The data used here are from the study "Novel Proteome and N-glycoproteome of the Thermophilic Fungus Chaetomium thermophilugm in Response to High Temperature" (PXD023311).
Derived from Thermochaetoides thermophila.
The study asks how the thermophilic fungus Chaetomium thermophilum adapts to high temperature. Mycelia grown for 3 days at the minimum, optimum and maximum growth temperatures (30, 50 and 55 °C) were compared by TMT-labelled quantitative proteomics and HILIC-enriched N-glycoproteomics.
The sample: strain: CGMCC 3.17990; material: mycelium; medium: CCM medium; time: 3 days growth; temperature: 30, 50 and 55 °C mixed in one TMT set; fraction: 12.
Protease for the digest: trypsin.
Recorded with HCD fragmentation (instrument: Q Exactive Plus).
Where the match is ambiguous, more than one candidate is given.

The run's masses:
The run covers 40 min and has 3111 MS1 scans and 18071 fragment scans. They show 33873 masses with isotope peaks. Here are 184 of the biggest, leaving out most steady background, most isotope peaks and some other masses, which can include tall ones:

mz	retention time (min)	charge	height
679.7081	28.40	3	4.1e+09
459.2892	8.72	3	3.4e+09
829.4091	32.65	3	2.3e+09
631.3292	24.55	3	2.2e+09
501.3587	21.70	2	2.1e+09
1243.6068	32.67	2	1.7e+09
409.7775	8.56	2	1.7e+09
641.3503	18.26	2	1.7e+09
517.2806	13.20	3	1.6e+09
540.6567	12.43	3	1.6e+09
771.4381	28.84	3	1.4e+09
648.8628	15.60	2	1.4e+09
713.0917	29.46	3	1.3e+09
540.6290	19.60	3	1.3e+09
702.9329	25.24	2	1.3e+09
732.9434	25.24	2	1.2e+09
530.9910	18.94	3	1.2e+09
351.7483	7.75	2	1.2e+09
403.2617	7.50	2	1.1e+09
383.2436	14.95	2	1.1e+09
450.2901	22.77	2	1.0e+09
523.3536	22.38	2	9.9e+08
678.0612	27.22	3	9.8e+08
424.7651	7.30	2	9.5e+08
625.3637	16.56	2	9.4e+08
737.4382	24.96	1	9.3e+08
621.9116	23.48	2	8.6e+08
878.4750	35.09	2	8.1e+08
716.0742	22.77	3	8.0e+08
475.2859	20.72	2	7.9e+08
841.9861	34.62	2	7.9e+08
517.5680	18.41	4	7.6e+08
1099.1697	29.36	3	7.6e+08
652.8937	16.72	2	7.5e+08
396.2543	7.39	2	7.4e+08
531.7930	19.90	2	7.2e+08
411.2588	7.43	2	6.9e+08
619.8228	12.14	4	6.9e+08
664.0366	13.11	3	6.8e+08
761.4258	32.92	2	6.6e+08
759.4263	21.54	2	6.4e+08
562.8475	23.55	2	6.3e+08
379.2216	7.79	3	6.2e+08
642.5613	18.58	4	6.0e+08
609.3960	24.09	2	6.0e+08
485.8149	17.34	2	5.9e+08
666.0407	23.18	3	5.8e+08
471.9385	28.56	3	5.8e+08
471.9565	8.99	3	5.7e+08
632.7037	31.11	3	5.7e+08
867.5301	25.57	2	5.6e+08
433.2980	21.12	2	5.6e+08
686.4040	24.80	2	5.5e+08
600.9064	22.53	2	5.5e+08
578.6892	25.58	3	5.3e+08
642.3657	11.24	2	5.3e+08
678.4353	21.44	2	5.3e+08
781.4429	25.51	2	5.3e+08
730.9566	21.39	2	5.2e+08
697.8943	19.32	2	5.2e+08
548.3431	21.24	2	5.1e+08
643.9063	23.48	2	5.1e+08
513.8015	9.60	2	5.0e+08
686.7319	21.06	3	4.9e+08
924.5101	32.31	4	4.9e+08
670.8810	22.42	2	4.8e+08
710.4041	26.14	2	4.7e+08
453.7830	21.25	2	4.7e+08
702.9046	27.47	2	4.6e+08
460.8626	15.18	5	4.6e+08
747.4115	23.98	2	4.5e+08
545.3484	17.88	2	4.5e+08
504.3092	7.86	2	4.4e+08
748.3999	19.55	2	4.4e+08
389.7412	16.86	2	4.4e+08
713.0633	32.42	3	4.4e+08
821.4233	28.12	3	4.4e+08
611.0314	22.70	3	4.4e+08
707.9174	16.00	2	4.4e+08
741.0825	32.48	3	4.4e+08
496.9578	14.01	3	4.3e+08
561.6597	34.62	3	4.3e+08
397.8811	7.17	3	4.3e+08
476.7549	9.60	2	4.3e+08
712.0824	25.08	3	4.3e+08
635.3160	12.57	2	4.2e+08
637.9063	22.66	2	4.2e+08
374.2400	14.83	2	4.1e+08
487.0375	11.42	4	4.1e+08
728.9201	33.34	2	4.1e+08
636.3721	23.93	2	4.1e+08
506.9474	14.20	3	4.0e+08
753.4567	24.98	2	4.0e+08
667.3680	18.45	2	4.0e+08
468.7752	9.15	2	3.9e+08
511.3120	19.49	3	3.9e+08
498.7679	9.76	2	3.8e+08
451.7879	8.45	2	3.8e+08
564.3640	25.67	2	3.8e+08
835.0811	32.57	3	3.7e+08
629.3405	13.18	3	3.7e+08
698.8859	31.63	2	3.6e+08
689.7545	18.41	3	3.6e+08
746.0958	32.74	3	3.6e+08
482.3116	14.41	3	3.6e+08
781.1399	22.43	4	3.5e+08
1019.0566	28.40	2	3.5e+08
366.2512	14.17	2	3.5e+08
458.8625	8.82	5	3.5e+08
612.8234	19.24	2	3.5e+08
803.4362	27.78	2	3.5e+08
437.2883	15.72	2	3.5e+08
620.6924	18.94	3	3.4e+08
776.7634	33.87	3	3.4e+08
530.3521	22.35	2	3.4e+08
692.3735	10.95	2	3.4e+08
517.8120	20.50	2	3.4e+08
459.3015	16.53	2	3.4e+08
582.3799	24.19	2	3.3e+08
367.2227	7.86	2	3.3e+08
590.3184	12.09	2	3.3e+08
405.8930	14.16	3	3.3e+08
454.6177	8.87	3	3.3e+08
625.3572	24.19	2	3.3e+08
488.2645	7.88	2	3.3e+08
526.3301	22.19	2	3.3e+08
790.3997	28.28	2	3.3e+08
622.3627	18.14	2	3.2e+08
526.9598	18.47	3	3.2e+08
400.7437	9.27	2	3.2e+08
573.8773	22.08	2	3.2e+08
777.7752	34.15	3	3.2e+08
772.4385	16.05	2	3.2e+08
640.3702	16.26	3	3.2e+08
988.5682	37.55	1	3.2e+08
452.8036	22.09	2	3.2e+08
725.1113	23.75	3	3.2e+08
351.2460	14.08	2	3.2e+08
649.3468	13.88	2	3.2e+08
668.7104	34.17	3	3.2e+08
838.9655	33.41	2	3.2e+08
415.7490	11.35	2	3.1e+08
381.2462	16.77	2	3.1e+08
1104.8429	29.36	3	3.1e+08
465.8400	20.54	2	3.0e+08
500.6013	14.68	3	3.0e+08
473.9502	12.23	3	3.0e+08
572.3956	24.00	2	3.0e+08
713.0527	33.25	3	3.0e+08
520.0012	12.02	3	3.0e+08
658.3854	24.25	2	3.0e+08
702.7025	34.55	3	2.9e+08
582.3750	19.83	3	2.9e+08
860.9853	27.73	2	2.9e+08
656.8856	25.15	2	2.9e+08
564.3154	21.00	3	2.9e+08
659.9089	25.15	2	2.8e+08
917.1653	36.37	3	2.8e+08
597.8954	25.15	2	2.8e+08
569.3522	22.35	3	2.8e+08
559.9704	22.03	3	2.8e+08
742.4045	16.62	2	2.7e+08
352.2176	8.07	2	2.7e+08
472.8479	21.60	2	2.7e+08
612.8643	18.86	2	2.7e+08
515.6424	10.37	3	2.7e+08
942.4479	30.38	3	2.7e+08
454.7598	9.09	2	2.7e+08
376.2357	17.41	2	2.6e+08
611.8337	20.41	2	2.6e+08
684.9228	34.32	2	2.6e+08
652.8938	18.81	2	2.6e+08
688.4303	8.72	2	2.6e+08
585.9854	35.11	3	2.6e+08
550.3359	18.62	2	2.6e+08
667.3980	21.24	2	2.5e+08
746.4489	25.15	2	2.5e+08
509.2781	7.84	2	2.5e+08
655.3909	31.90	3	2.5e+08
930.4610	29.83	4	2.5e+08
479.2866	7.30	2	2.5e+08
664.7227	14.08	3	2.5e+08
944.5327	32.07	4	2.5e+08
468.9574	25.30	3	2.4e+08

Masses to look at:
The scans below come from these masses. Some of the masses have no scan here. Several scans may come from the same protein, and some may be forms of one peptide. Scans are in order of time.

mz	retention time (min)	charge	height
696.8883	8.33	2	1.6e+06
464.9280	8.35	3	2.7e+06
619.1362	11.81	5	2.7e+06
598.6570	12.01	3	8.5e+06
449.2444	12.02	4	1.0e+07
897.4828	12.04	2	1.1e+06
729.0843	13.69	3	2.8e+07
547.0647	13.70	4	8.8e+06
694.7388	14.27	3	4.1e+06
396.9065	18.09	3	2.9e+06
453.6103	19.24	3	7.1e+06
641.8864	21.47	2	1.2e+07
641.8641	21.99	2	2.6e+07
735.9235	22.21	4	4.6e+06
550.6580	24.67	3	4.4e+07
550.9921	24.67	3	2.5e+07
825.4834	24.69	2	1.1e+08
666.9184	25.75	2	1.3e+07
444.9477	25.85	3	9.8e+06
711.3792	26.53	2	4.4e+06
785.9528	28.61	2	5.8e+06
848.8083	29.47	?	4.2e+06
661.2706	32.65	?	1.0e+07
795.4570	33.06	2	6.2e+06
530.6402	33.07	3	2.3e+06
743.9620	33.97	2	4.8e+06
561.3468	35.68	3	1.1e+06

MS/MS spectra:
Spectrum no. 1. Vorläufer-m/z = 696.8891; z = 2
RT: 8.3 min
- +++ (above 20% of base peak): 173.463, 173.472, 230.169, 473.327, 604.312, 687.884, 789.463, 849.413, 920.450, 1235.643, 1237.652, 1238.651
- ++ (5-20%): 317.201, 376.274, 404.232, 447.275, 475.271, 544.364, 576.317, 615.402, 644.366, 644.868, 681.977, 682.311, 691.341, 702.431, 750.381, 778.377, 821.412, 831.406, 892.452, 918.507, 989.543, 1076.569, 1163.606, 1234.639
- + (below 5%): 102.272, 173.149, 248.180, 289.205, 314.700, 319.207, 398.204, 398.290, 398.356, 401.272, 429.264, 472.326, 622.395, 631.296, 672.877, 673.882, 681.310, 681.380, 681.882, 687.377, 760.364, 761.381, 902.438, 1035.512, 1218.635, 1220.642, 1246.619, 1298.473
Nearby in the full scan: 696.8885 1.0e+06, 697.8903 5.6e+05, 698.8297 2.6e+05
Best candidate: [+229.1629]-SSAESSAAPK[+229.1629], confident
From: Putative SCP160 protein (CTHT_0044100, G0S906, Chaetomium thermophilum)
Matched peaks: 230.169 (whole tag); 289.205 (a1); 317.201 (b1); 376.274 (y1); 404.232 (b2); 447.275 (a3); 473.327 (y2); 475.271 (b3); 544.364 (y3); 576.317 (a4); 604.312 (b4); 615.402 (y4); 687.884 (prec-H2O^2); 691.341 (b5); 702.431 (y5); 750.381 (a6); 760.364 (b6-H2O); 778.377 (b6); 789.463 (y6); 821.412 (a7); 831.406 (b7-H2O); 849.413 (b7); 892.452 (a8); 902.438 (b8-H2O); 918.507 (y7); 920.450 (b8); 989.543 (y8); 1076.569 (y9)

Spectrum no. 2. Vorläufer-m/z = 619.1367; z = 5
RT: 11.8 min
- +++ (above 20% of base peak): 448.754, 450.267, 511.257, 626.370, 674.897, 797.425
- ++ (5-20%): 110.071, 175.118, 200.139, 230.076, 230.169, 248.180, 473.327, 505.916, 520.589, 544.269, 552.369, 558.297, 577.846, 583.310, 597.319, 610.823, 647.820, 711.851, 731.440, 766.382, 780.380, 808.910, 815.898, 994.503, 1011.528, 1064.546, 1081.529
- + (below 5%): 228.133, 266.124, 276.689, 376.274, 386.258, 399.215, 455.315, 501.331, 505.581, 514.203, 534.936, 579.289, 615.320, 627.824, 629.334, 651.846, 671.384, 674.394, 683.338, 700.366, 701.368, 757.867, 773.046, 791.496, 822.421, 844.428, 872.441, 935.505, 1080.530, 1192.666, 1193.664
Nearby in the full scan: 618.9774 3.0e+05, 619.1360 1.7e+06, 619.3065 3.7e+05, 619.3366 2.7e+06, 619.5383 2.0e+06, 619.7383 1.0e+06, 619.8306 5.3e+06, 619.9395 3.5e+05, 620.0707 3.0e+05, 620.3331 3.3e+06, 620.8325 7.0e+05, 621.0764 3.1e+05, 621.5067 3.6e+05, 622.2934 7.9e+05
Best candidate: [+229.1629]-NDFHVTVDHAGHAIPPK[+229.1629]PAAPANTR, confident
From: Putative SCP160 protein (CTHT_0044100, G0S906, Chaetomium thermophilum)
Matched peaks: 110.071 (immonium H); 175.118 (y1); 230.169 (whole tag); 266.124 (internal HAG); 399.215 (y8^2); 450.267 (y11^3); 455.315 (internal PK[+229.1629]); 520.589 (b12^3); 544.269 (b13^3); 552.369 (internal PPK[+229.1629]); 558.297 (y5); 577.846 (y9^2); 579.289 (b8^2); 626.370 (y10^2); 629.334 (y6); 647.820 (b9^2); 674.897 (y11^2); 683.338 (b10^2); 700.366 (y7); 711.851 (b11^2); 731.440 (y12^2); 780.380 (b12^2); 791.496 (internal PPK[+229.1629]PAA); 797.425 (y8); 815.898 (b13^2); 872.441 (b14^2)

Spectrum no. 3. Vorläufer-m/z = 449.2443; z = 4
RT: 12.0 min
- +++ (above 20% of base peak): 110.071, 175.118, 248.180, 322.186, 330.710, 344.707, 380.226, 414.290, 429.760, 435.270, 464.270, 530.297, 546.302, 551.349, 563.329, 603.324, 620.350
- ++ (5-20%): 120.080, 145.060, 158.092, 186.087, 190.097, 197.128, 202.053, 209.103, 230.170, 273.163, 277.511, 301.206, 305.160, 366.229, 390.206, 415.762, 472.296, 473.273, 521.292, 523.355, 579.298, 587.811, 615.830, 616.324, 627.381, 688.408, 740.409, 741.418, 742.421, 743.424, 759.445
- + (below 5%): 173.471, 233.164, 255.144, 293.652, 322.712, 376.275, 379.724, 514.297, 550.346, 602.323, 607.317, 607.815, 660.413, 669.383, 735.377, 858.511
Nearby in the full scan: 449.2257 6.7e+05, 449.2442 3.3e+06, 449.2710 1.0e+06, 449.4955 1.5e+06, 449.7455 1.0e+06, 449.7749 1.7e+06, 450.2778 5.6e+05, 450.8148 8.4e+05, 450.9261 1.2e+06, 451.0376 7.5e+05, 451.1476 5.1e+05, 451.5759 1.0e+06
Best candidate: [+229.1629]-ALHHAVSNN[+0.9840]GQIFR, confident
From: Putative SCP160 protein (CTHT_0044100, G0S906, Chaetomium thermophilum)
Matched peaks: 110.071 (immonium H); 120.080 (immonium F); 158.092 (y1-NH3); 175.118 (y1); 186.087 (internal GQ); 209.103 (internal HA); 230.170 (whole tag); 301.206 (b1); 305.160 (y2-NH3); 322.186 (y2); 344.707 (b4^2); 380.226 (b5^2); 414.290 (b2); 429.760 (b6^2); 435.270 (y3); 464.270 (b7-H2O^2); 473.273 (b7^2); 521.292 (b8-H2O^2); 523.355 (a3); 530.297 (b8^2); 546.302 (y4-NH3); 551.349 (b3); 563.329 (y4); 579.298 (b9-NH3^2); 587.811 (b9^2); 603.324 (y5-NH3); 607.317 (b10-H2O^2); 607.815 (b10-H2O^2 13C); 616.324 (b10^2); 620.350 (y5); 660.413 (a4); 688.408 (b4); 735.377 (y6); 759.445 (b5); 858.511 (b6)

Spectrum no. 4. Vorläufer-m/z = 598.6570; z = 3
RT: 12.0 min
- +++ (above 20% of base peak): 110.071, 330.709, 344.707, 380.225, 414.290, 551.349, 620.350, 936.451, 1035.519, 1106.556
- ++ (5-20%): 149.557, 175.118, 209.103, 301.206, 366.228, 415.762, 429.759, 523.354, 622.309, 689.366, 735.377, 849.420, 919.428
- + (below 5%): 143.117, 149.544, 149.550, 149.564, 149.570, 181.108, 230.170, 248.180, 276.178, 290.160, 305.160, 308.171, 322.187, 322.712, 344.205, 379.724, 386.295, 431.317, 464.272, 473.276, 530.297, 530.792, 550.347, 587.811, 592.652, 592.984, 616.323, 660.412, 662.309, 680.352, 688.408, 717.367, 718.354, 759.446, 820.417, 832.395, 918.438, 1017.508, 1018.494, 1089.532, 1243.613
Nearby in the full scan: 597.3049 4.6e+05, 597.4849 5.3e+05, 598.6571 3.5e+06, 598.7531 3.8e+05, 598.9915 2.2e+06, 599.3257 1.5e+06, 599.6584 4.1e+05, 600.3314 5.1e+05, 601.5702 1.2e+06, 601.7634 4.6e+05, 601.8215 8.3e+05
Same neutral mass as scan 3, in a different charge state and at about the same time. Shared peaks include that scan's b7^2, b8^2, b9^2, b10^2, y1, y2, y5 and y6.
Best candidate: [+229.1629]-ALHHAVSNN[+0.9840]GQIFR, confident
From: Putative SCP160 protein (CTHT_0044100, G0S906, Chaetomium thermophilum)
Matched peaks: 110.071 (immonium H); 175.118 (y1); 181.108 (internal HA-CO); 209.103 (internal HA); 230.170 (whole tag); 276.178 (b3^2); 301.206 (b1); 305.160 (y2-NH3); 308.171 (internal HAV); 322.187 (y2); 344.707 (b4^2); 380.225 (b5^2); 386.295 (a2); 414.290 (b2); 429.759 (b6^2); 464.272 (b7-H2O^2); 473.276 (b7^2); 523.354 (a3); 530.297 (b8^2); 551.349 (b3); 587.811 (b9^2); 592.652 (prec-H2O^3); 592.984 (prec-NH3^3); 616.323 (b10^2); 620.350 (y5); 622.309 (y11^2); 660.412 (a4); 680.352 (b11^2); 688.408 (b4); 718.354 (y6-NH3); 735.377 (y6); 759.446 (b5); 832.395 (y7-NH3); 849.420 (y7); 918.438 (y8-H2O); 919.428 (y8-NH3); 936.451 (y8); 1017.508 (y9-H2O); 1018.494 (y9-NH3); 1035.519 (y9); 1089.532 (y10-NH3); 1106.556 (y10); 1243.613 (y11)

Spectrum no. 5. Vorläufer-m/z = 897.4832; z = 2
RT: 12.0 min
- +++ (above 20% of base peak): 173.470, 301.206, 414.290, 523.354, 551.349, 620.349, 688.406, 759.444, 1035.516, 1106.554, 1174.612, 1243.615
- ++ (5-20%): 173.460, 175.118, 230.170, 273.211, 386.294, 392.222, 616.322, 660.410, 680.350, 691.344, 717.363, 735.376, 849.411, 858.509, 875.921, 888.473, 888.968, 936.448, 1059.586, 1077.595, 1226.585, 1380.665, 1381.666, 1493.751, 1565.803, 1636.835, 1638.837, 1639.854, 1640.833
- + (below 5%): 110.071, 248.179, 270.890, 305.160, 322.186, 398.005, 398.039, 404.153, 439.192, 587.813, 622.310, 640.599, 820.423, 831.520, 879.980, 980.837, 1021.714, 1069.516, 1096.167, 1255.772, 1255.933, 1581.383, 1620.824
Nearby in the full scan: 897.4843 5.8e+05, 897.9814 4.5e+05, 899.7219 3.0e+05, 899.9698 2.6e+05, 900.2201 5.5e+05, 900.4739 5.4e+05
The same neutral mass as scan 4, at another charge and at about the same time. The peaks in common include scan 4's y5, y6, y7, y8, y9, y10, y11 and y11^2.
Best candidate: [+229.1629]-ALHHAVSNN[+0.9840]GQIFR, confident
From: Putative SCP160 protein (CTHT_0044100, G0S906, Chaetomium thermophilum)
Matched peaks: 110.071 (immonium H); 175.118 (y1); 230.170 (whole tag); 273.211 (a1); 301.206 (b1); 305.160 (y2-NH3); 322.186 (y2); 386.294 (a2); 414.290 (b2); 523.354 (a3); 551.349 (b3); 587.813 (b9^2); 616.322 (b10^2); 620.349 (y5); 622.310 (y11^2); 660.410 (a4); 680.350 (b11^2); 688.406 (b4); 735.376 (y6); 759.444 (b5); 849.411 (y7); 858.509 (b6); 888.473 (prec-H2O^2); 888.968 (prec-NH3^2); 936.448 (y8); 1035.516 (y9); 1059.586 (b8); 1106.554 (y10); 1174.612 (b9); 1226.585 (y11-NH3); 1243.615 (y11); 1380.665 (y12); 1381.666 (y12 13C); 1493.751 (y13)

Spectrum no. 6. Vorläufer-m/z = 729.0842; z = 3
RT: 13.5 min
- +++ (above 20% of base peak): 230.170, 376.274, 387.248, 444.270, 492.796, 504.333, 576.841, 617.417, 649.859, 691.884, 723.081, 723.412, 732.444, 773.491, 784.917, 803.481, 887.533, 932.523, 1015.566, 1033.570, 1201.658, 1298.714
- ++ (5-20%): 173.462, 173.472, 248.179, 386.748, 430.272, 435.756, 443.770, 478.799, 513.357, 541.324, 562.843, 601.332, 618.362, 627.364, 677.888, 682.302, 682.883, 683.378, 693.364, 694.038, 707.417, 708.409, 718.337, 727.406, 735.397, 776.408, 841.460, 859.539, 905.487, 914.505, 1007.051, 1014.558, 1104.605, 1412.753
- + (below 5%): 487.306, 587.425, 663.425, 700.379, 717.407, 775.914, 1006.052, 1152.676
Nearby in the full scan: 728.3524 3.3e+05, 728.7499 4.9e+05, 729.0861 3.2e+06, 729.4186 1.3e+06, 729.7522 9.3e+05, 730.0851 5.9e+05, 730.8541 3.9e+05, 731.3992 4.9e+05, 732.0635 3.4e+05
Best candidate: [+229.1629]-K[+229.1629]ADNPPATEADLQK[+229.1629], confident
From: Eukaryotic translation initiation factor 3 subunit A (TIF32, G0SHB1, Chaetomium thermophilum)
Matched peaks: 230.170 (whole tag); 376.274 (y1); 387.248 (b3^2); 435.756 (b4-NH3^2); 444.270 (b4^2); 487.306 (y2-NH3); 492.796 (b5^2); 504.333 (y2); 541.324 (b6^2); 576.841 (b7^2); 587.425 (b1); 601.332 (y9^2); 617.417 (y3); 618.362 (b8-H2O^2); 627.364 (b8^2); 649.859 (y10^2); 682.883 (b9-H2O^2); 683.378 (b9-NH3^2); 691.884 (b9^2); 723.081 (prec-H2O^3); 723.412 (prec-NH3^3); 727.406 (b10^2); 732.444 (y4); 773.491 (b3); 775.914 (b11-H2O^2); 776.408 (b11-NH3^2); 784.917 (b11^2); 803.481 (y5); 841.460 (b12^2); 859.539 (a4); 887.533 (b4); 905.487 (b13^2); 914.505 (y6-H2O); 932.523 (y6); 1015.566 (y7-H2O); 1033.570 (y7); 1104.605 (y8); 1152.676 (b7); 1201.658 (y9); 1298.714 (y10); 1412.753 (y11)

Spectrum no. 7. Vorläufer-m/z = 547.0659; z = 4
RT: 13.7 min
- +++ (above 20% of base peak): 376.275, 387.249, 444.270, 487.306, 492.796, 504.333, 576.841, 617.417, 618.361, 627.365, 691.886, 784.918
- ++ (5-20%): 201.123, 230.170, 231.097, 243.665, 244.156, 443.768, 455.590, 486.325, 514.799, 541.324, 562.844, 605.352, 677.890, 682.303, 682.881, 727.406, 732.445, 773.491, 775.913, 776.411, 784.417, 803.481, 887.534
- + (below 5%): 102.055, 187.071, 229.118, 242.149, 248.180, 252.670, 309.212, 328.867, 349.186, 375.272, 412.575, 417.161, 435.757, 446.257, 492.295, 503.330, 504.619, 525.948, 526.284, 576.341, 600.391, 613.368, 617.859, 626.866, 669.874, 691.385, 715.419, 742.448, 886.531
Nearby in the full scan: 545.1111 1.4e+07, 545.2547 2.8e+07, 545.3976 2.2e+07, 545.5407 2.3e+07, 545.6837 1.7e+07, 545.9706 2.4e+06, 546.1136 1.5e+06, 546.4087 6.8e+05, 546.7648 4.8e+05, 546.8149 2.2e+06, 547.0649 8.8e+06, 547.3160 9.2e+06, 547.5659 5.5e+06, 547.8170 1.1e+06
The same neutral mass as scan 6, at another charge and at about the same time. Recurring here: that scan's b9^2, b10^2, b11^2, y1, y2, y3, y4 and y5.
Best candidate: [+229.1629]-K[+229.1629]ADNPPATEADLQK[+229.1629], confident
From: Eukaryotic translation initiation factor 3 subunit A (TIF32, G0SHB1, Chaetomium thermophilum)
Matched peaks: 102.055 (immonium E); 187.071 (internal AD); 201.123 (internal DL-CO); 229.118 (internal DL); 230.170 (whole tag); 231.097 (internal TE); 242.149 (internal LQ); 244.156 (y2-NH3^2); 252.670 (y2^2); 309.212 (y3^2); 376.275 (y1); 387.249 (b3^2); 417.161 (internal TEAD); 435.757 (b4-NH3^2); 444.270 (b4^2); 486.325 (y2-H2O); 487.306 (y2-NH3); 492.796 (b5^2); 504.333 (y2); 541.324 (b6^2); 576.841 (b7^2); 600.391 (y3-NH3); 617.417 (y3); 618.361 (b8-H2O^2); 627.365 (b8^2); 682.881 (b9-H2O^2); 691.886 (b9^2); 715.419 (y4-NH3); 727.406 (b10^2); 732.445 (y4); 773.491 (b3); 775.913 (b11-H2O^2); 776.411 (b11-NH3^2); 784.918 (b11^2); 803.481 (y5); 887.534 (b4)

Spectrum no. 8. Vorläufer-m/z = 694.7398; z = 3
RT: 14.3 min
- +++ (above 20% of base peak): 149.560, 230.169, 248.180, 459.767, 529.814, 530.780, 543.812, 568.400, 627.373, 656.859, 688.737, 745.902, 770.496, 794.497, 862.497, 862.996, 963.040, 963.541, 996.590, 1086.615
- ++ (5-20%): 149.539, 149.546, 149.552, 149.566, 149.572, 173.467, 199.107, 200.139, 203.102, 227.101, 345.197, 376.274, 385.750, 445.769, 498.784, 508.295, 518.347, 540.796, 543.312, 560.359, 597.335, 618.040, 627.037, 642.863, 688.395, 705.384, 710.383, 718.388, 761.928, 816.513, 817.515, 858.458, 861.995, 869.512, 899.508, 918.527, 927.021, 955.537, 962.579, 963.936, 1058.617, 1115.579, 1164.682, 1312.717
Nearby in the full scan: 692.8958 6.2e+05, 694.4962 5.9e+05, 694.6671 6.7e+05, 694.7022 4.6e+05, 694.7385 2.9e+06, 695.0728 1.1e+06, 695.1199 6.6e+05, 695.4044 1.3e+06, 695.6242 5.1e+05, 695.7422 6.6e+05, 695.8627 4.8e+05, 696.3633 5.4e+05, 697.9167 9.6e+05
Best candidate: [+229.1629]-DSK[+229.1629]EPAPEPLK[+229.1629]PS, confident
From: Eukaryotic translation initiation factor 3 subunit A (TIF32, G0SHB1, Chaetomium thermophilum)
Matched peaks: 199.107 (internal EP-CO); 203.102 (y2); 227.101 (internal EP); 230.169 (whole tag); 345.197 (b1); 385.750 (y5^2); 459.767 (b4^2); 508.295 (b5^2); 543.812 (b6^2); 560.359 (y3); 568.400 (internal PLK[+229.1629]); 656.859 (b8^2); 688.737 (prec-H2O^3); 705.384 (b9^2); 761.928 (b10^2); 770.496 (y5); 794.497 (internal PEPLK[+229.1629]); 869.512 (y12^2); 918.527 (b4); 996.590 (y7); 1058.617 (a6); 1086.615 (b6); 1164.682 (y9); 1312.717 (b8)

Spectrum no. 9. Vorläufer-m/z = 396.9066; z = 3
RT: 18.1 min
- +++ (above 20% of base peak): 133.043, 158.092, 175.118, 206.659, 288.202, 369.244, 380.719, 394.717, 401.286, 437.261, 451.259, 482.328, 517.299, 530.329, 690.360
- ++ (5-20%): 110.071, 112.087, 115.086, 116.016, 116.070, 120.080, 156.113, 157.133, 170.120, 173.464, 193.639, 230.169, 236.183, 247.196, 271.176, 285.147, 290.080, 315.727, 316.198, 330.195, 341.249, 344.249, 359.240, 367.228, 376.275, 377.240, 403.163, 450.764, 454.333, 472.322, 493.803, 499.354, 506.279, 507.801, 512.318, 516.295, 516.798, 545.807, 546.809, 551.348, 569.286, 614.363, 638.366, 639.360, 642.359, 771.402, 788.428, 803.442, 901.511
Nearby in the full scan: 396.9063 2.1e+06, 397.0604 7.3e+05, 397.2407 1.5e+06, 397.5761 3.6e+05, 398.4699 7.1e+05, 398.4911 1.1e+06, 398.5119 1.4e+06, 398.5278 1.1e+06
Best candidate: [+229.1629]-RLC[+57.0215]ELLR, confident
From: Eukaryotic translation initiation factor 3 subunit A (TIF32, G0SHB1, Chaetomium thermophilum)
Matched peaks: 112.087 (immonium R-NH3); 133.043 (immonium C(cam)); 158.092 (y1-NH3); 175.118 (y1); 193.639 (b1^2); 230.169 (whole tag); 271.176 (y2-NH3); 288.202 (y2); 290.080 (internal C[+57.0215]E); 330.195 (b3^2); 394.717 (b4^2); 401.286 (y3); 403.163 (internal LC[+57.0215]E); 451.259 (b5^2); 482.328 (b2-NH3); 499.354 (b2); 507.801 (b6^2); 512.318 (y4-H2O); 530.329 (y4); 642.359 (b3-NH3); 690.360 (y5); 771.402 (b4-NH3); 788.428 (b4); 803.442 (y6); 901.511 (b5)

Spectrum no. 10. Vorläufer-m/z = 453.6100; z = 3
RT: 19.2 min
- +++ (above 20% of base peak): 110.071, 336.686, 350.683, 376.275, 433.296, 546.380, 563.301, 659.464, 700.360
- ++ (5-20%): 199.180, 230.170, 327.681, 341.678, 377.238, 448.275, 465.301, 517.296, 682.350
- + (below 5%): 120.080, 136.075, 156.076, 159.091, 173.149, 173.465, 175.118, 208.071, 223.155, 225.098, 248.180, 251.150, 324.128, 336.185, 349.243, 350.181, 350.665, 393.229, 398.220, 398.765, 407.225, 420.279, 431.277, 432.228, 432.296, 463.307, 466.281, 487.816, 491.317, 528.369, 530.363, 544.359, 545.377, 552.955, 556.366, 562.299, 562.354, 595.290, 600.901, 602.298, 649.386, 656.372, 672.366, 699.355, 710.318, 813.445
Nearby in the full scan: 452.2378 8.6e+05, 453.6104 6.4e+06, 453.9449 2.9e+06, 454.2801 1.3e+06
Best candidate: [+229.1629]-FHGELIGK[+229.1629], confident
From: Putative SCP160 protein (CTHT_0044100, G0S906, Chaetomium thermophilum)
Matched peaks: 110.071 (immonium H); 120.080 (immonium F); 230.170 (whole tag); 324.128 (internal HGE); 341.678 (b4-H2O^2); 349.243 (a1); 350.683 (b4^2); 376.275 (y1); 377.238 (b1); 398.220 (b5-H2O^2); 407.225 (b5^2); 433.296 (y2); 528.369 (y3-H2O); 546.380 (y3); 659.464 (y4); 672.366 (a4); 682.350 (b4-H2O); 700.360 (b4); 813.445 (b5)

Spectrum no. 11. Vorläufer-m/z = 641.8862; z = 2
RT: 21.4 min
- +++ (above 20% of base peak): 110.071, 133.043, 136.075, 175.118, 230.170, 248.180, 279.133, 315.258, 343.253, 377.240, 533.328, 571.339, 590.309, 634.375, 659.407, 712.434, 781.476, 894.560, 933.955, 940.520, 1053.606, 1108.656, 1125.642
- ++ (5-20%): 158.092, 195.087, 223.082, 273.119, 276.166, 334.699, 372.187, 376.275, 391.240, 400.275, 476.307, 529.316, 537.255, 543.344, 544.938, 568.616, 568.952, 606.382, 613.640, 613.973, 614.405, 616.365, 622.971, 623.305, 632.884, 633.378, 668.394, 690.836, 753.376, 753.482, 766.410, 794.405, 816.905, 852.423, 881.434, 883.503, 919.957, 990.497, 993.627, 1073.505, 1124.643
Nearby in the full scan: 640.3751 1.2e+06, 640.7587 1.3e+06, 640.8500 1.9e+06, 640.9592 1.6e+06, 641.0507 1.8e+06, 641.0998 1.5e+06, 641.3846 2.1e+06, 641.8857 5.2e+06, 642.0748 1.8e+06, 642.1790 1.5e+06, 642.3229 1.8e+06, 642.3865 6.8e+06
Best candidate: [+229.1629]-LGGNPILVDR, confident
From: Aminopeptidase (CTHT_0020550, G0S3C8, Chaetomium thermophilum)
Matched peaks: 158.092 (y1-NH3); 175.118 (y1); 230.170 (whole tag); 273.119 (y2-NH3); 315.258 (a1); 343.253 (b1); 372.187 (y3-NH3); 400.275 (b2); 543.344 (a4); 571.339 (b4); 632.884 (prec-H2O^2); 633.378 (prec-NH3^2); 668.394 (b5); 712.434 (y6); 753.482 (a6); 781.476 (b6); 883.503 (y8); 894.560 (b7); 940.520 (y9); 993.627 (b8); 1108.656 (b9)

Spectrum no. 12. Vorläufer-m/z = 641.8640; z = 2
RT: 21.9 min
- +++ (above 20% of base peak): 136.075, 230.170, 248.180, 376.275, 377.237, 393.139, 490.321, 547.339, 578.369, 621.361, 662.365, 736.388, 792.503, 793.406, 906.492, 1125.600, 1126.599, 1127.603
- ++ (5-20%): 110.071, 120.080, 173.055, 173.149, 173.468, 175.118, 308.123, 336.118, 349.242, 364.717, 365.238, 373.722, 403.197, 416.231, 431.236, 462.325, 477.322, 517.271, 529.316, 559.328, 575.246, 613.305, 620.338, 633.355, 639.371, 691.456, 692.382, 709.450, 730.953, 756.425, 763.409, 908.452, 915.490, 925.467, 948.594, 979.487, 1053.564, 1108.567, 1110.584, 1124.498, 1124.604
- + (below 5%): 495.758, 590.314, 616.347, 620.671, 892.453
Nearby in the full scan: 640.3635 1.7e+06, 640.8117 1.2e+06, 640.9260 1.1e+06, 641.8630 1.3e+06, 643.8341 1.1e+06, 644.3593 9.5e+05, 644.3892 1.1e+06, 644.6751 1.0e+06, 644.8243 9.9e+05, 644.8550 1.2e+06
Best candidate: [+229.1629]-FIMN[+0.9840]GNK[+229.1629], confident
From: Eukaryotic translation initiation factor 3 subunit A (TIF32, G0SHB1, Chaetomium thermophilum)
Matched peaks: 120.080 (immonium F); 230.170 (whole tag); 349.242 (a1); 376.275 (y1); 377.237 (b1); 462.325 (a2); 490.321 (b2); 547.339 (y3); 621.361 (b3); 633.355 (prec-NH3^2); 662.365 (y4); 736.388 (b4); 793.406 (b5); 906.492 (y6)

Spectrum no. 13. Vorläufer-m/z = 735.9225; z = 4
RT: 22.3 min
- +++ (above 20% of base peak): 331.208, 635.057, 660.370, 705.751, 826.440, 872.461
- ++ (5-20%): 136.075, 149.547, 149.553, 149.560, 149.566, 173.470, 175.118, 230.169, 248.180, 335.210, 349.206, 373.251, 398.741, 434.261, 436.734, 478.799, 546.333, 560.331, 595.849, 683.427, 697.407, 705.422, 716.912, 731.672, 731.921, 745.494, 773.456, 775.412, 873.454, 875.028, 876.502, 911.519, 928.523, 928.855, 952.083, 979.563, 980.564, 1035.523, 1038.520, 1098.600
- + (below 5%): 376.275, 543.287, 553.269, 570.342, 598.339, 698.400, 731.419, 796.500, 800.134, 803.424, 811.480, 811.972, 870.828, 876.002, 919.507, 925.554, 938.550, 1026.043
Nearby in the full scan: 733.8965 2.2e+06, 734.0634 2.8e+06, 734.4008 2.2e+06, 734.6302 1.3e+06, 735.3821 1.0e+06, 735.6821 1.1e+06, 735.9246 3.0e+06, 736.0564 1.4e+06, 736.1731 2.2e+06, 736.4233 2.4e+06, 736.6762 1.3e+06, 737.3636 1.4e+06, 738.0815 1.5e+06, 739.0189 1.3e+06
Best candidate: [+229.1629]-K[+229.1629]ASPNYAELLK[+229.1629]PDPSVPDGVR, confident
From: Gamma-glutamyltransferase-like protein (CTHT_0061780, G0SFE7, Chaetomium thermophilum)
Matched peaks: 136.075 (immonium Y); 175.118 (y1); 230.169 (whole tag); 331.208 (y3); 373.251 (b3^2); 478.799 (b5^2); 543.287 (y5); 560.331 (b6^2); 570.342 (internal K[+229.1629]PD); 595.849 (b7^2); 635.057 (b11^3); 660.370 (b8^2); 683.427 (internal LK[+229.1629]PD); 705.751 (b13^3); 716.912 (b9^2); 731.419 (prec-H2O^4); 731.672 (prec-NH3^4); 731.921 (prec-NH3^4 13C); 745.494 (b3); 773.456 (b10^2); 800.134 (b16^3); 811.480 (y13^2); 826.440 (y8); 870.828 (b18^3); 876.002 (y14^2); 876.502 (y14^2 13C); 911.519 (y15^2); 952.083 (b11^2); 1038.520 (y10); 1098.600 (y18^2)

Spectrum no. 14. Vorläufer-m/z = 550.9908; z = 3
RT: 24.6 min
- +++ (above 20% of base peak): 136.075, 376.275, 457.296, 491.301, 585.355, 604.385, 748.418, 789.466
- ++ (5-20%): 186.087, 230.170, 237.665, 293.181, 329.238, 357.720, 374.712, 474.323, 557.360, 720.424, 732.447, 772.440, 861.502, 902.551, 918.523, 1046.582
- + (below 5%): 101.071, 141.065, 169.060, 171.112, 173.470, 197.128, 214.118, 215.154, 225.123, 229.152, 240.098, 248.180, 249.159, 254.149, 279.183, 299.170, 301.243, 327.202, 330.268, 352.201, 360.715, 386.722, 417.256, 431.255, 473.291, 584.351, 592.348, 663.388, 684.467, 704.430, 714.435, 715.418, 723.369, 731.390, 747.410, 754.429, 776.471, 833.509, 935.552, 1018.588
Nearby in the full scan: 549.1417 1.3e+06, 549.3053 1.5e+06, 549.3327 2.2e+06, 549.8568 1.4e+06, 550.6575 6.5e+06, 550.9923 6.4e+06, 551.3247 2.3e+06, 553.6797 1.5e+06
Best candidate: [+229.1629]-VQQYIGQLDK[+229.1629] at M+1, confident
From: Protein YOP1 (CTHT_0028320, G0S7J1, Chaetomium thermophilum)
Matched peaks: 101.071 (immonium Q); 136.075 (immonium Y); 171.112 (internal IG); 186.087 (internal GQ); 230.170 (whole tag); 299.170 (internal IGQ); 301.243 (a1); 329.238 (b1); 357.720 (y4-H2O^2); 376.275 (y1); 386.722 (y5-NH3^2); 457.296 (b2); 473.291 (y2-H2O); 491.301 (y2); 557.360 (a3); 585.355 (b3); 604.385 (y3); 714.435 (y4-H2O); 715.418 (y4-NH3); 720.424 (a4); 731.390 (b4-NH3); 732.447 (y4); 748.418 (b4); 772.440 (y5-NH3); 789.466 (y5); 833.509 (a5); 861.502 (b5); 902.551 (y6); 918.523 (b6); 1018.588 (a7); 1046.582 (b7)

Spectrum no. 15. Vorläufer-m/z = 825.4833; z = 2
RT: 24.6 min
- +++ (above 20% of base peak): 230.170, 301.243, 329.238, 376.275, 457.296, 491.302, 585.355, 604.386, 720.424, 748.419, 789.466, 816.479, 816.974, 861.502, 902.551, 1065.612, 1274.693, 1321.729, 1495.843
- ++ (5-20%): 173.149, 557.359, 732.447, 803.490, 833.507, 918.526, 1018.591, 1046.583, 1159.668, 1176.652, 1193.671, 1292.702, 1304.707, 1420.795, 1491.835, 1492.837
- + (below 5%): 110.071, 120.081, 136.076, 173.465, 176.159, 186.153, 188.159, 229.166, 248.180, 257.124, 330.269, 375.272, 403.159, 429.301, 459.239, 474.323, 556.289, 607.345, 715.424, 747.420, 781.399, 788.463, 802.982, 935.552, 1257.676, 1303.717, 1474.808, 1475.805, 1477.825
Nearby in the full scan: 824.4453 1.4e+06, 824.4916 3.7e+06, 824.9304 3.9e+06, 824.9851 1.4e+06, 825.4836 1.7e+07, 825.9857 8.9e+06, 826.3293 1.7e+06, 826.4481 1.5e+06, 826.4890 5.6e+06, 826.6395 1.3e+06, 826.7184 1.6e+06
Best candidate: [+229.1629]-VQQYIGQLDK[+229.1629], confident
From: Protein YOP1 (CTHT_0028320, G0S7J1, Chaetomium thermophilum)
Matched peaks: 136.076 (immonium Y); 230.170 (whole tag); 257.124 (internal QQ); 301.243 (a1); 329.238 (b1); 376.275 (y1); 429.301 (a2); 457.296 (b2); 491.302 (y2); 557.359 (a3); 585.355 (b3); 604.386 (y3); 715.424 (y4-NH3); 720.424 (a4); 732.447 (y4); 748.419 (b4); 789.466 (y5); 816.479 (prec-H2O^2); 816.974 (prec-NH3^2); 833.507 (a5); 861.502 (b5); 902.551 (y6); 918.526 (b6); 1018.591 (a7); 1046.583 (b7); 1065.612 (y7); 1159.668 (b8); 1176.652 (y8-NH3); 1193.671 (y8); 1257.676 (b9-NH3); 1274.693 (b9); 1303.717 (y9-H2O); 1304.707 (y9-NH3); 1321.729 (y9)

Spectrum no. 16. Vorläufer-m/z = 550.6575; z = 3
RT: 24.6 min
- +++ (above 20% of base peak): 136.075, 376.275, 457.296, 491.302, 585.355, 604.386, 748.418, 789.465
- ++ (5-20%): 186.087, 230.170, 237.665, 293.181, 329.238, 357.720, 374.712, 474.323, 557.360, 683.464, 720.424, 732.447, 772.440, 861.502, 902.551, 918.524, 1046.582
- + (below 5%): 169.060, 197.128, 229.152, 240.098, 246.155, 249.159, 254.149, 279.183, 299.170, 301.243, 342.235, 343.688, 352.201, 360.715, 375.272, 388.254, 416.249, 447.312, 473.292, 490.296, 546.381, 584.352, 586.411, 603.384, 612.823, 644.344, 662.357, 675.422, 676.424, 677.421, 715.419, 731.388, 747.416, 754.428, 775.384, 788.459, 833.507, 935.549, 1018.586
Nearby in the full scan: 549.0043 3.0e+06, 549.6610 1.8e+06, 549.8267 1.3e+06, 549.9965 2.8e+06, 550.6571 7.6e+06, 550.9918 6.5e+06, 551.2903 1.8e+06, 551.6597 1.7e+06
Same neutral mass as scan 15, at another charge and at about the same time. Shared peaks include scan 15's b6, b7, y1, y2, y3, y4, y5 and y6.
Best candidate: [+229.1629]-VQQYIGQLDK[+229.1629], confident
From: Protein YOP1 (CTHT_0028320, G0S7J1, Chaetomium thermophilum)
Matched peaks: 136.075 (immonium Y); 186.087 (internal GQ); 230.170 (whole tag); 246.155 (y2^2); 299.170 (internal IGQ); 301.243 (a1); 329.238 (b1); 357.720 (y4-H2O^2); 376.275 (y1); 457.296 (b2); 473.292 (y2-H2O); 491.302 (y2); 557.360 (a3); 585.355 (b3); 604.386 (y3); 715.419 (y4-NH3); 720.424 (a4); 731.388 (b4-NH3); 732.447 (y4); 748.418 (b4); 772.440 (y5-NH3); 789.465 (y5); 833.507 (a5); 861.502 (b5); 902.551 (y6); 918.524 (b6); 1018.586 (a7); 1046.582 (b7)

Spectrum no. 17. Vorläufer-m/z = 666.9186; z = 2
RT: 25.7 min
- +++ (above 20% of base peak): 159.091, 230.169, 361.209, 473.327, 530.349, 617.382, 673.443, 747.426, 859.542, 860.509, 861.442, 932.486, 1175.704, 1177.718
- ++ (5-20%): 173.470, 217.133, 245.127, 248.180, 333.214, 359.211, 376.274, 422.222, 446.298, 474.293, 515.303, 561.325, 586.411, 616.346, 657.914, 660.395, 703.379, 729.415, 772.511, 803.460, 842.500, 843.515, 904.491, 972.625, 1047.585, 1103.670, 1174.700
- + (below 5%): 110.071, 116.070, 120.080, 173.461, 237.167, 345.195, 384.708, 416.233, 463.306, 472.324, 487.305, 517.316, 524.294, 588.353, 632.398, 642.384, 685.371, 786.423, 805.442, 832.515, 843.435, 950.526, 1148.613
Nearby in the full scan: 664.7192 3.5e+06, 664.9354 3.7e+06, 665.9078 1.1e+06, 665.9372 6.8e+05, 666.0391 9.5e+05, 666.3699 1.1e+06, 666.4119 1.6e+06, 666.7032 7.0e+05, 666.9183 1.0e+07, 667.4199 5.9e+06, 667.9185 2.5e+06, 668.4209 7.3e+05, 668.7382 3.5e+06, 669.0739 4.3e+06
Best candidate: [+229.1629]-MISVSLPK[+229.1629], confident
From: Aminopeptidase (CTHT_0020550, G0S3C8, Chaetomium thermophilum)
Matched peaks: 230.169 (whole tag); 333.214 (a1); 361.209 (b1); 376.274 (y1); 446.298 (a2); 473.327 (y2); 474.293 (b2); 561.325 (b3); 586.411 (y3); 632.398 (a4); 642.384 (b4-H2O); 657.914 (prec-H2O^2); 660.395 (b4); 673.443 (y4); 729.415 (b5-H2O); 747.426 (b5); 772.511 (y5); 832.515 (a6); 842.500 (b6-H2O); 859.542 (y6); 860.509 (b6); 972.625 (y7)

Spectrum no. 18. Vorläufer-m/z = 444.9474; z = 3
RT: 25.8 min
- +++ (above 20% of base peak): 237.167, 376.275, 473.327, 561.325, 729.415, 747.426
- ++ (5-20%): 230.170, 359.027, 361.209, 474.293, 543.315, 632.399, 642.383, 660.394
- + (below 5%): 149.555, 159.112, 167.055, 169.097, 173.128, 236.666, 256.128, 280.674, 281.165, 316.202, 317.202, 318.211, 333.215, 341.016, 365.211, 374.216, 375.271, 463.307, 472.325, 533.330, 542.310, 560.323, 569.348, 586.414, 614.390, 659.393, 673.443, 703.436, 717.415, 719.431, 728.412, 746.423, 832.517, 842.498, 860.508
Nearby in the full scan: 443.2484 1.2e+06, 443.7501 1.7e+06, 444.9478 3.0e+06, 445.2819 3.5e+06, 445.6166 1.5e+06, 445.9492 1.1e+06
The same neutral mass as scan 17, at another charge and at about the same time. Shared peaks include that scan's b3, b4, b5, b6, y1, y2, y3 and y4.
Best candidate: [+229.1629]-MISVSLPK[+229.1629], confident
From: Aminopeptidase (CTHT_0020550, G0S3C8, Chaetomium thermophilum)
Matched peaks: 230.170 (whole tag); 237.167 (y2^2); 333.215 (a1); 361.209 (b1); 376.275 (y1); 473.327 (y2); 474.293 (b2); 533.330 (a3); 543.315 (b3-H2O); 561.325 (b3); 586.414 (y3); 632.399 (a4); 642.383 (b4-H2O); 660.394 (b4); 673.443 (y4); 719.431 (a5); 729.415 (b5-H2O); 747.426 (b5); 832.517 (a6); 842.498 (b6-H2O); 860.508 (b6)

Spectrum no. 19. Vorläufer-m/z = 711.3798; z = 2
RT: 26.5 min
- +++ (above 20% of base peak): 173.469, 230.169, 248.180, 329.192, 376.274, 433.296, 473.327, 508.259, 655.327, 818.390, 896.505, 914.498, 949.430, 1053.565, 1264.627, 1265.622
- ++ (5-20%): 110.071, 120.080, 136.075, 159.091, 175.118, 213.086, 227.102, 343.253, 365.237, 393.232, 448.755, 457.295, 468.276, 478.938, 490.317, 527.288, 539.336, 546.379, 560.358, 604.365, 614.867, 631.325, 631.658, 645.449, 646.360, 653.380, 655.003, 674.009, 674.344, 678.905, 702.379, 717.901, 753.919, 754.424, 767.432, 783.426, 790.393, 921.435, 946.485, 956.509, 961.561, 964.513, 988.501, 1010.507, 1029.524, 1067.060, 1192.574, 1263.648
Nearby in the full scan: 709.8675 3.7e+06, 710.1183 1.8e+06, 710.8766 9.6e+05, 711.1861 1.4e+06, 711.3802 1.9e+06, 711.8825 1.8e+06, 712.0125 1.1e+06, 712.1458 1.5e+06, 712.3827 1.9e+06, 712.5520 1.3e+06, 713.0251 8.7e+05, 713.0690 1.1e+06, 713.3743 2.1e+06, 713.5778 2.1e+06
Best candidate: [+229.1629]-YDFYMPK[+229.1629], confident
From: Uncharacterized protein (CTHT_0020530, G0S3C6, Chaetomium thermophilum)
Matched peaks: 120.080 (immonium F); 136.075 (immonium Y); 230.169 (whole tag); 365.237 (a1); 376.274 (y1); 393.232 (b1); 473.327 (y2); 508.259 (b2); 604.365 (y3); 655.327 (b3); 702.379 (prec-H2O^2); 767.432 (y4); 790.393 (a4); 818.390 (b4); 914.498 (y5); 921.435 (a5); 949.430 (b5); 1029.524 (y6)

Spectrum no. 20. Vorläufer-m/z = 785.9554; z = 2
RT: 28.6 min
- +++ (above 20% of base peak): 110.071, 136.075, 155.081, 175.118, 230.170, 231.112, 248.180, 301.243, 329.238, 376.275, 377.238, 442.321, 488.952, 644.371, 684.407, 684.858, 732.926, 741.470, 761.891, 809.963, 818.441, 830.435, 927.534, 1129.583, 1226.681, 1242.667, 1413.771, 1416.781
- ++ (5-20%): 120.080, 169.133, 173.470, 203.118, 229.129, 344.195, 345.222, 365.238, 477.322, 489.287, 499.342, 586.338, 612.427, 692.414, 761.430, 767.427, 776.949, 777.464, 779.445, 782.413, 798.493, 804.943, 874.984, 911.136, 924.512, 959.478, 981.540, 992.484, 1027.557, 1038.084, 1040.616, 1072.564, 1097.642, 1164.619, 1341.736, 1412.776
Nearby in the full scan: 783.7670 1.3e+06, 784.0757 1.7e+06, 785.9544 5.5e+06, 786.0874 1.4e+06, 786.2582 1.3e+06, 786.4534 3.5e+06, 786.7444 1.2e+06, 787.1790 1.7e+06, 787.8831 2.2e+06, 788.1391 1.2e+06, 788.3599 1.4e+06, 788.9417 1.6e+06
Best candidate: [+229.1629]-VLGLEGELGEVAR, confident
From: tRNA-dihydrouridine synthase-like protein (CTHT_0053870, G0SBK2, Chaetomium thermophilum)
Matched peaks: 175.118 (y1); 229.129 (y2-NH3); 230.170 (whole tag); 301.243 (a1); 329.238 (b1); 345.222 (y3); 442.321 (b2); 499.342 (b3); 612.427 (b4); 644.371 (y6); 741.470 (b5); 776.949 (prec-H2O^2); 798.493 (b6); 830.435 (y8); 927.534 (b7); 959.478 (y9); 1040.616 (b8); 1072.564 (y10); 1097.642 (b9); 1129.583 (y11); 1226.681 (b10); 1242.667 (y12)

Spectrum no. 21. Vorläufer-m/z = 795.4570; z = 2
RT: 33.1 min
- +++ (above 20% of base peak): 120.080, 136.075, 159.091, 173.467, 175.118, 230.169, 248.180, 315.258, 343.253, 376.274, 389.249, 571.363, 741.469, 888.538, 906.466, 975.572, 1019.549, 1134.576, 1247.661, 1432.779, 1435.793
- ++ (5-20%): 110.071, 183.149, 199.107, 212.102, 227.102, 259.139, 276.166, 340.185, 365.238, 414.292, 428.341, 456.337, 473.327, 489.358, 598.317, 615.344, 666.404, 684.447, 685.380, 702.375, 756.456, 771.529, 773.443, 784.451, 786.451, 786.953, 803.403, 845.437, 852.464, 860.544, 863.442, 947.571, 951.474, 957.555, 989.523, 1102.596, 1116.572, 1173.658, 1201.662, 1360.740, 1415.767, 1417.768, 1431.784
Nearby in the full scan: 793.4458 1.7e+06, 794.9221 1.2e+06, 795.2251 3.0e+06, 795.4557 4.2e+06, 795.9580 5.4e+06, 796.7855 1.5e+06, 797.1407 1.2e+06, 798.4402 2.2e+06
Best candidate: [+229.1629]-LLDLGFSPELTR, confident
From: ATP-dependent RNA helicase (CTHT_0006600, G0RYG4, Chaetomium thermophilum)
Matched peaks: 120.080 (immonium F); 175.118 (y1); 199.107 (internal PE-CO); 227.102 (internal PE); 230.169 (whole tag); 259.139 (y2-NH3); 276.166 (y2); 315.258 (a1); 340.185 (internal PEL); 343.253 (b1); 389.249 (y3); 428.341 (a2); 456.337 (b2); 571.363 (b3); 598.317 (y5-NH3); 615.344 (y5); 684.447 (b4); 702.375 (y6); 741.469 (b5); 786.451 (prec-H2O^2); 786.953 (prec-H2O^2 13C); 860.544 (a6); 888.538 (b6); 906.466 (y8); 947.571 (a7); 957.555 (b7-H2O); 975.572 (b7); 1019.549 (y9); 1116.572 (y10-H2O); 1134.576 (y10); 1201.662 (b9); 1247.661 (y11)

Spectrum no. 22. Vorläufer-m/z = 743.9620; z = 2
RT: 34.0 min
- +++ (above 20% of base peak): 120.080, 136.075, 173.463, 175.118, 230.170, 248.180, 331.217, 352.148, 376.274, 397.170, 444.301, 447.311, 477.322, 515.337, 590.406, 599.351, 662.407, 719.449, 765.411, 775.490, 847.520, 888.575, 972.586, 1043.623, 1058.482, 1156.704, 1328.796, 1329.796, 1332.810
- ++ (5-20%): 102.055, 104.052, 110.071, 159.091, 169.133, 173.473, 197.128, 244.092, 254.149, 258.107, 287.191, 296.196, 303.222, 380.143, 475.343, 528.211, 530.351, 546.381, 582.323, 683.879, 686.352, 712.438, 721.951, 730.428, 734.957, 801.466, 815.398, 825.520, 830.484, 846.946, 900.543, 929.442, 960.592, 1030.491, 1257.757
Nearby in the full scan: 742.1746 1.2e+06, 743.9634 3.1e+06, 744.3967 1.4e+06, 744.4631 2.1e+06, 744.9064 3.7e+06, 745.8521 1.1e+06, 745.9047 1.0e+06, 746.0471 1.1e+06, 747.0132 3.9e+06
Best candidate: [+229.1629]-TLAFLIPVVER, confident
From: ATP-dependent RNA helicase (CTHT_0006600, G0RYG4, Chaetomium thermophilum)
Matched peaks: 102.055 (immonium E); 120.080 (immonium F); 175.118 (y1); 230.170 (whole tag); 296.196 (internal PVV); 303.222 (a1); 331.217 (b1); 444.301 (b2); 515.337 (b3); 582.323 (y5-NH3); 599.351 (y5); 662.407 (b4); 712.438 (y6); 734.957 (prec-H2O^2); 775.490 (b5); 825.520 (y7); 888.575 (b6); 972.586 (y8); 1043.623 (y9); 1156.704 (y10)

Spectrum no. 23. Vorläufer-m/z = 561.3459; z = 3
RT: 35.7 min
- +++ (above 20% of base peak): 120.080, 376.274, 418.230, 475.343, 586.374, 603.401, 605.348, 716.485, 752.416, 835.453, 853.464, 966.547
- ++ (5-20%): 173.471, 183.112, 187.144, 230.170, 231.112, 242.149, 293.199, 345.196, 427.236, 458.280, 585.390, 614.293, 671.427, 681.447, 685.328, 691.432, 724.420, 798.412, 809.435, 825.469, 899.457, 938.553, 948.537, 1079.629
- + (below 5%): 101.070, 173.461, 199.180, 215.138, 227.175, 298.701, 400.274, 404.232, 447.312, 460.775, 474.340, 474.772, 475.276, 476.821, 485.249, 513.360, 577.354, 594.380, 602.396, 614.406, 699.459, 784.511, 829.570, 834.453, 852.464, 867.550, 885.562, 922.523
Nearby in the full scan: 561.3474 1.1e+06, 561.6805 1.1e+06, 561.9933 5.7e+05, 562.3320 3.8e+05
Best candidate: [+229.1629]-DLFFTILQVK[+229.1629], confident
From: Myb-like domain-containing protein (CTHT_0006120, G0RYB7, Chaetomium thermophilum)
Matched peaks: 101.070 (immonium Q); 120.080 (immonium F); 187.144 (internal TI-CO); 199.180 (internal IL-CO); 215.138 (internal TI); 227.175 (internal IL); 230.170 (whole tag); 242.149 (internal LQ); 345.196 (b1); 376.274 (y1); 458.280 (b2); 475.343 (y2); 577.354 (a3); 585.390 (y3-H2O); 586.374 (y3-NH3); 603.401 (y3); 605.348 (b3); 699.459 (y4-NH3); 716.485 (y4); 724.420 (a4); 752.416 (b4); 825.469 (a5); 829.570 (y5); 835.453 (b5-H2O); 853.464 (b5); 938.553 (a6); 948.537 (b6-H2O); 966.547 (b6); 1079.629 (b7)
Likely co-fragmented peptide: [+229.1629]-VALTGLTIAEYFR, 3+, precursor 561.66. Ions: 400.274 (b2); 485.249 (y3); 513.360 (b3); 614.293 (y4); 614.406 (b4); 671.427 (b5); 685.328 (y5); 784.511 (b6); 798.412 (y6); 885.562 (b7); 899.457 (y7)

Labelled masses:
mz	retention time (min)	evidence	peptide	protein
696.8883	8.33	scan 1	[+229.1629]-SSAESSAAPK[+229.1629]	Putative SCP160 protein (G0S906)
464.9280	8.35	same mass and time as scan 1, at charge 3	[+229.1629]-SSAESSAAPK[+229.1629]	Putative SCP160 protein (G0S906)
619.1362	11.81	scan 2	[+229.1629]-NDFHVTVDHAGHAIPPK[+229.1629]PAAPANTR	Putative SCP160 protein (G0S906)
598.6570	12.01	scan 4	[+229.1629]-ALHHAVSNN[+0.9840]GQIFR	Putative SCP160 protein (G0S906)
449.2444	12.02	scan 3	[+229.1629]-ALHHAVSNN[+0.9840]GQIFR	Putative SCP160 protein (G0S906)
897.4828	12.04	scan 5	[+229.1629]-ALHHAVSNN[+0.9840]GQIFR	Putative SCP160 protein (G0S906)
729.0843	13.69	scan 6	[+229.1629]-K[+229.1629]ADNPPATEADLQK[+229.1629]	TIF32
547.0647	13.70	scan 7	[+229.1629]-K[+229.1629]ADNPPATEADLQK[+229.1629]	TIF32
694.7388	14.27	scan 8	[+229.1629]-DSK[+229.1629]EPAPEPLK[+229.1629]PS	TIF32
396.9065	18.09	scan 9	[+229.1629]-RLC[+57.0215]ELLR	TIF32
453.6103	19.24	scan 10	[+229.1629]-FHGELIGK[+229.1629]	Putative SCP160 protein (G0S906)
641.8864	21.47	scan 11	[+229.1629]-LGGNPILVDR	Aminopeptidase (G0S3C8)
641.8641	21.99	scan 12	[+229.1629]-FIMN[+0.9840]GNK[+229.1629]	TIF32
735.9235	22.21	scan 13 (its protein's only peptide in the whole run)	[+229.1629]-K[+229.1629]ASPNYAELLK[+229.1629]PDPSVPDGVR	Gamma-glutamyltransferase-like protein (G0SFE7) (rests on one peptide)
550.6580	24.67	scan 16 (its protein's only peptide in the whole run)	[+229.1629]-VQQYIGQLDK[+229.1629]	Protein YOP1 (G0S7J1) (rests on one peptide)
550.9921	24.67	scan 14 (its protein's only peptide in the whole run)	[+229.1629]-VQQYIGQLDK[+229.1629] at M+1	Protein YOP1 (G0S7J1) (rests on one peptide)
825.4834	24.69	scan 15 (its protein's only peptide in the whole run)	[+229.1629]-VQQYIGQLDK[+229.1629]	Protein YOP1 (G0S7J1) (rests on one peptide)
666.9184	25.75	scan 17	[+229.1629]-MISVSLPK[+229.1629]	Aminopeptidase (G0S3C8)
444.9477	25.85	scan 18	[+229.1629]-MISVSLPK[+229.1629]	Aminopeptidase (G0S3C8)
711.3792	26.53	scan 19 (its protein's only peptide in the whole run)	[+229.1629]-YDFYMPK[+229.1629]	Uncharacterized protein (G0S3C6) (rests on one peptide)
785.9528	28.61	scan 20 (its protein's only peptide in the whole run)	[+229.1629]-VLGLEGELGEVAR	tRNA-dihydrouridine synthase-like protein (G0SBK2) (rests on one peptide)
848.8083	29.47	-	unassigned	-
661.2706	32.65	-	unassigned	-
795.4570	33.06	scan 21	[+229.1629]-LLDLGFSPELTR	ATP-dependent RNA helicase (G0RYG4)
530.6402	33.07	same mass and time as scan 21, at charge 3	[+229.1629]-LLDLGFSPELTR	ATP-dependent RNA helicase (G0RYG4)
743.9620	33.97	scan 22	[+229.1629]-TLAFLIPVVER	ATP-dependent RNA helicase (G0RYG4)
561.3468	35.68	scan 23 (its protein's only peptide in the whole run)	[+229.1629]-DLFFTILQVK[+229.1629]	Myb-like domain-containing protein (G0RYB7) (rests on one peptide)

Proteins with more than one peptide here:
- Scans 1, 2, 3, 4, 5 and 10: 4 peptides of Putative SCP160 protein (CTHT_0044100, G0S906, Chaetomium thermophilum). These scans cover residues 53-62, 778-785, 1093-1106 and 1110-1134 of its 1279 residues.
- Scans 6, 7, 8, 9 and 12: 4 peptides of Eukaryotic translation initiation factor 3 subunit A (TIF32, G0SHB1, Chaetomium thermophilum). These scans cover residues 203-209, 324-337, 491-497 and 1057-1069 of its 1086 residues.
- Scans 11, 17 and 18: 2 peptides of Aminopeptidase (CTHT_0020550, G0S3C8, Chaetomium thermophilum). These scans cover residues 810-827 of its 884 residues.
- Scans 21 and 22: 2 peptides of ATP-dependent RNA helicase (CTHT_0006600, G0RYG4, Chaetomium thermophilum). These scans cover residues 66-76 and 200-211 of its 679 residues.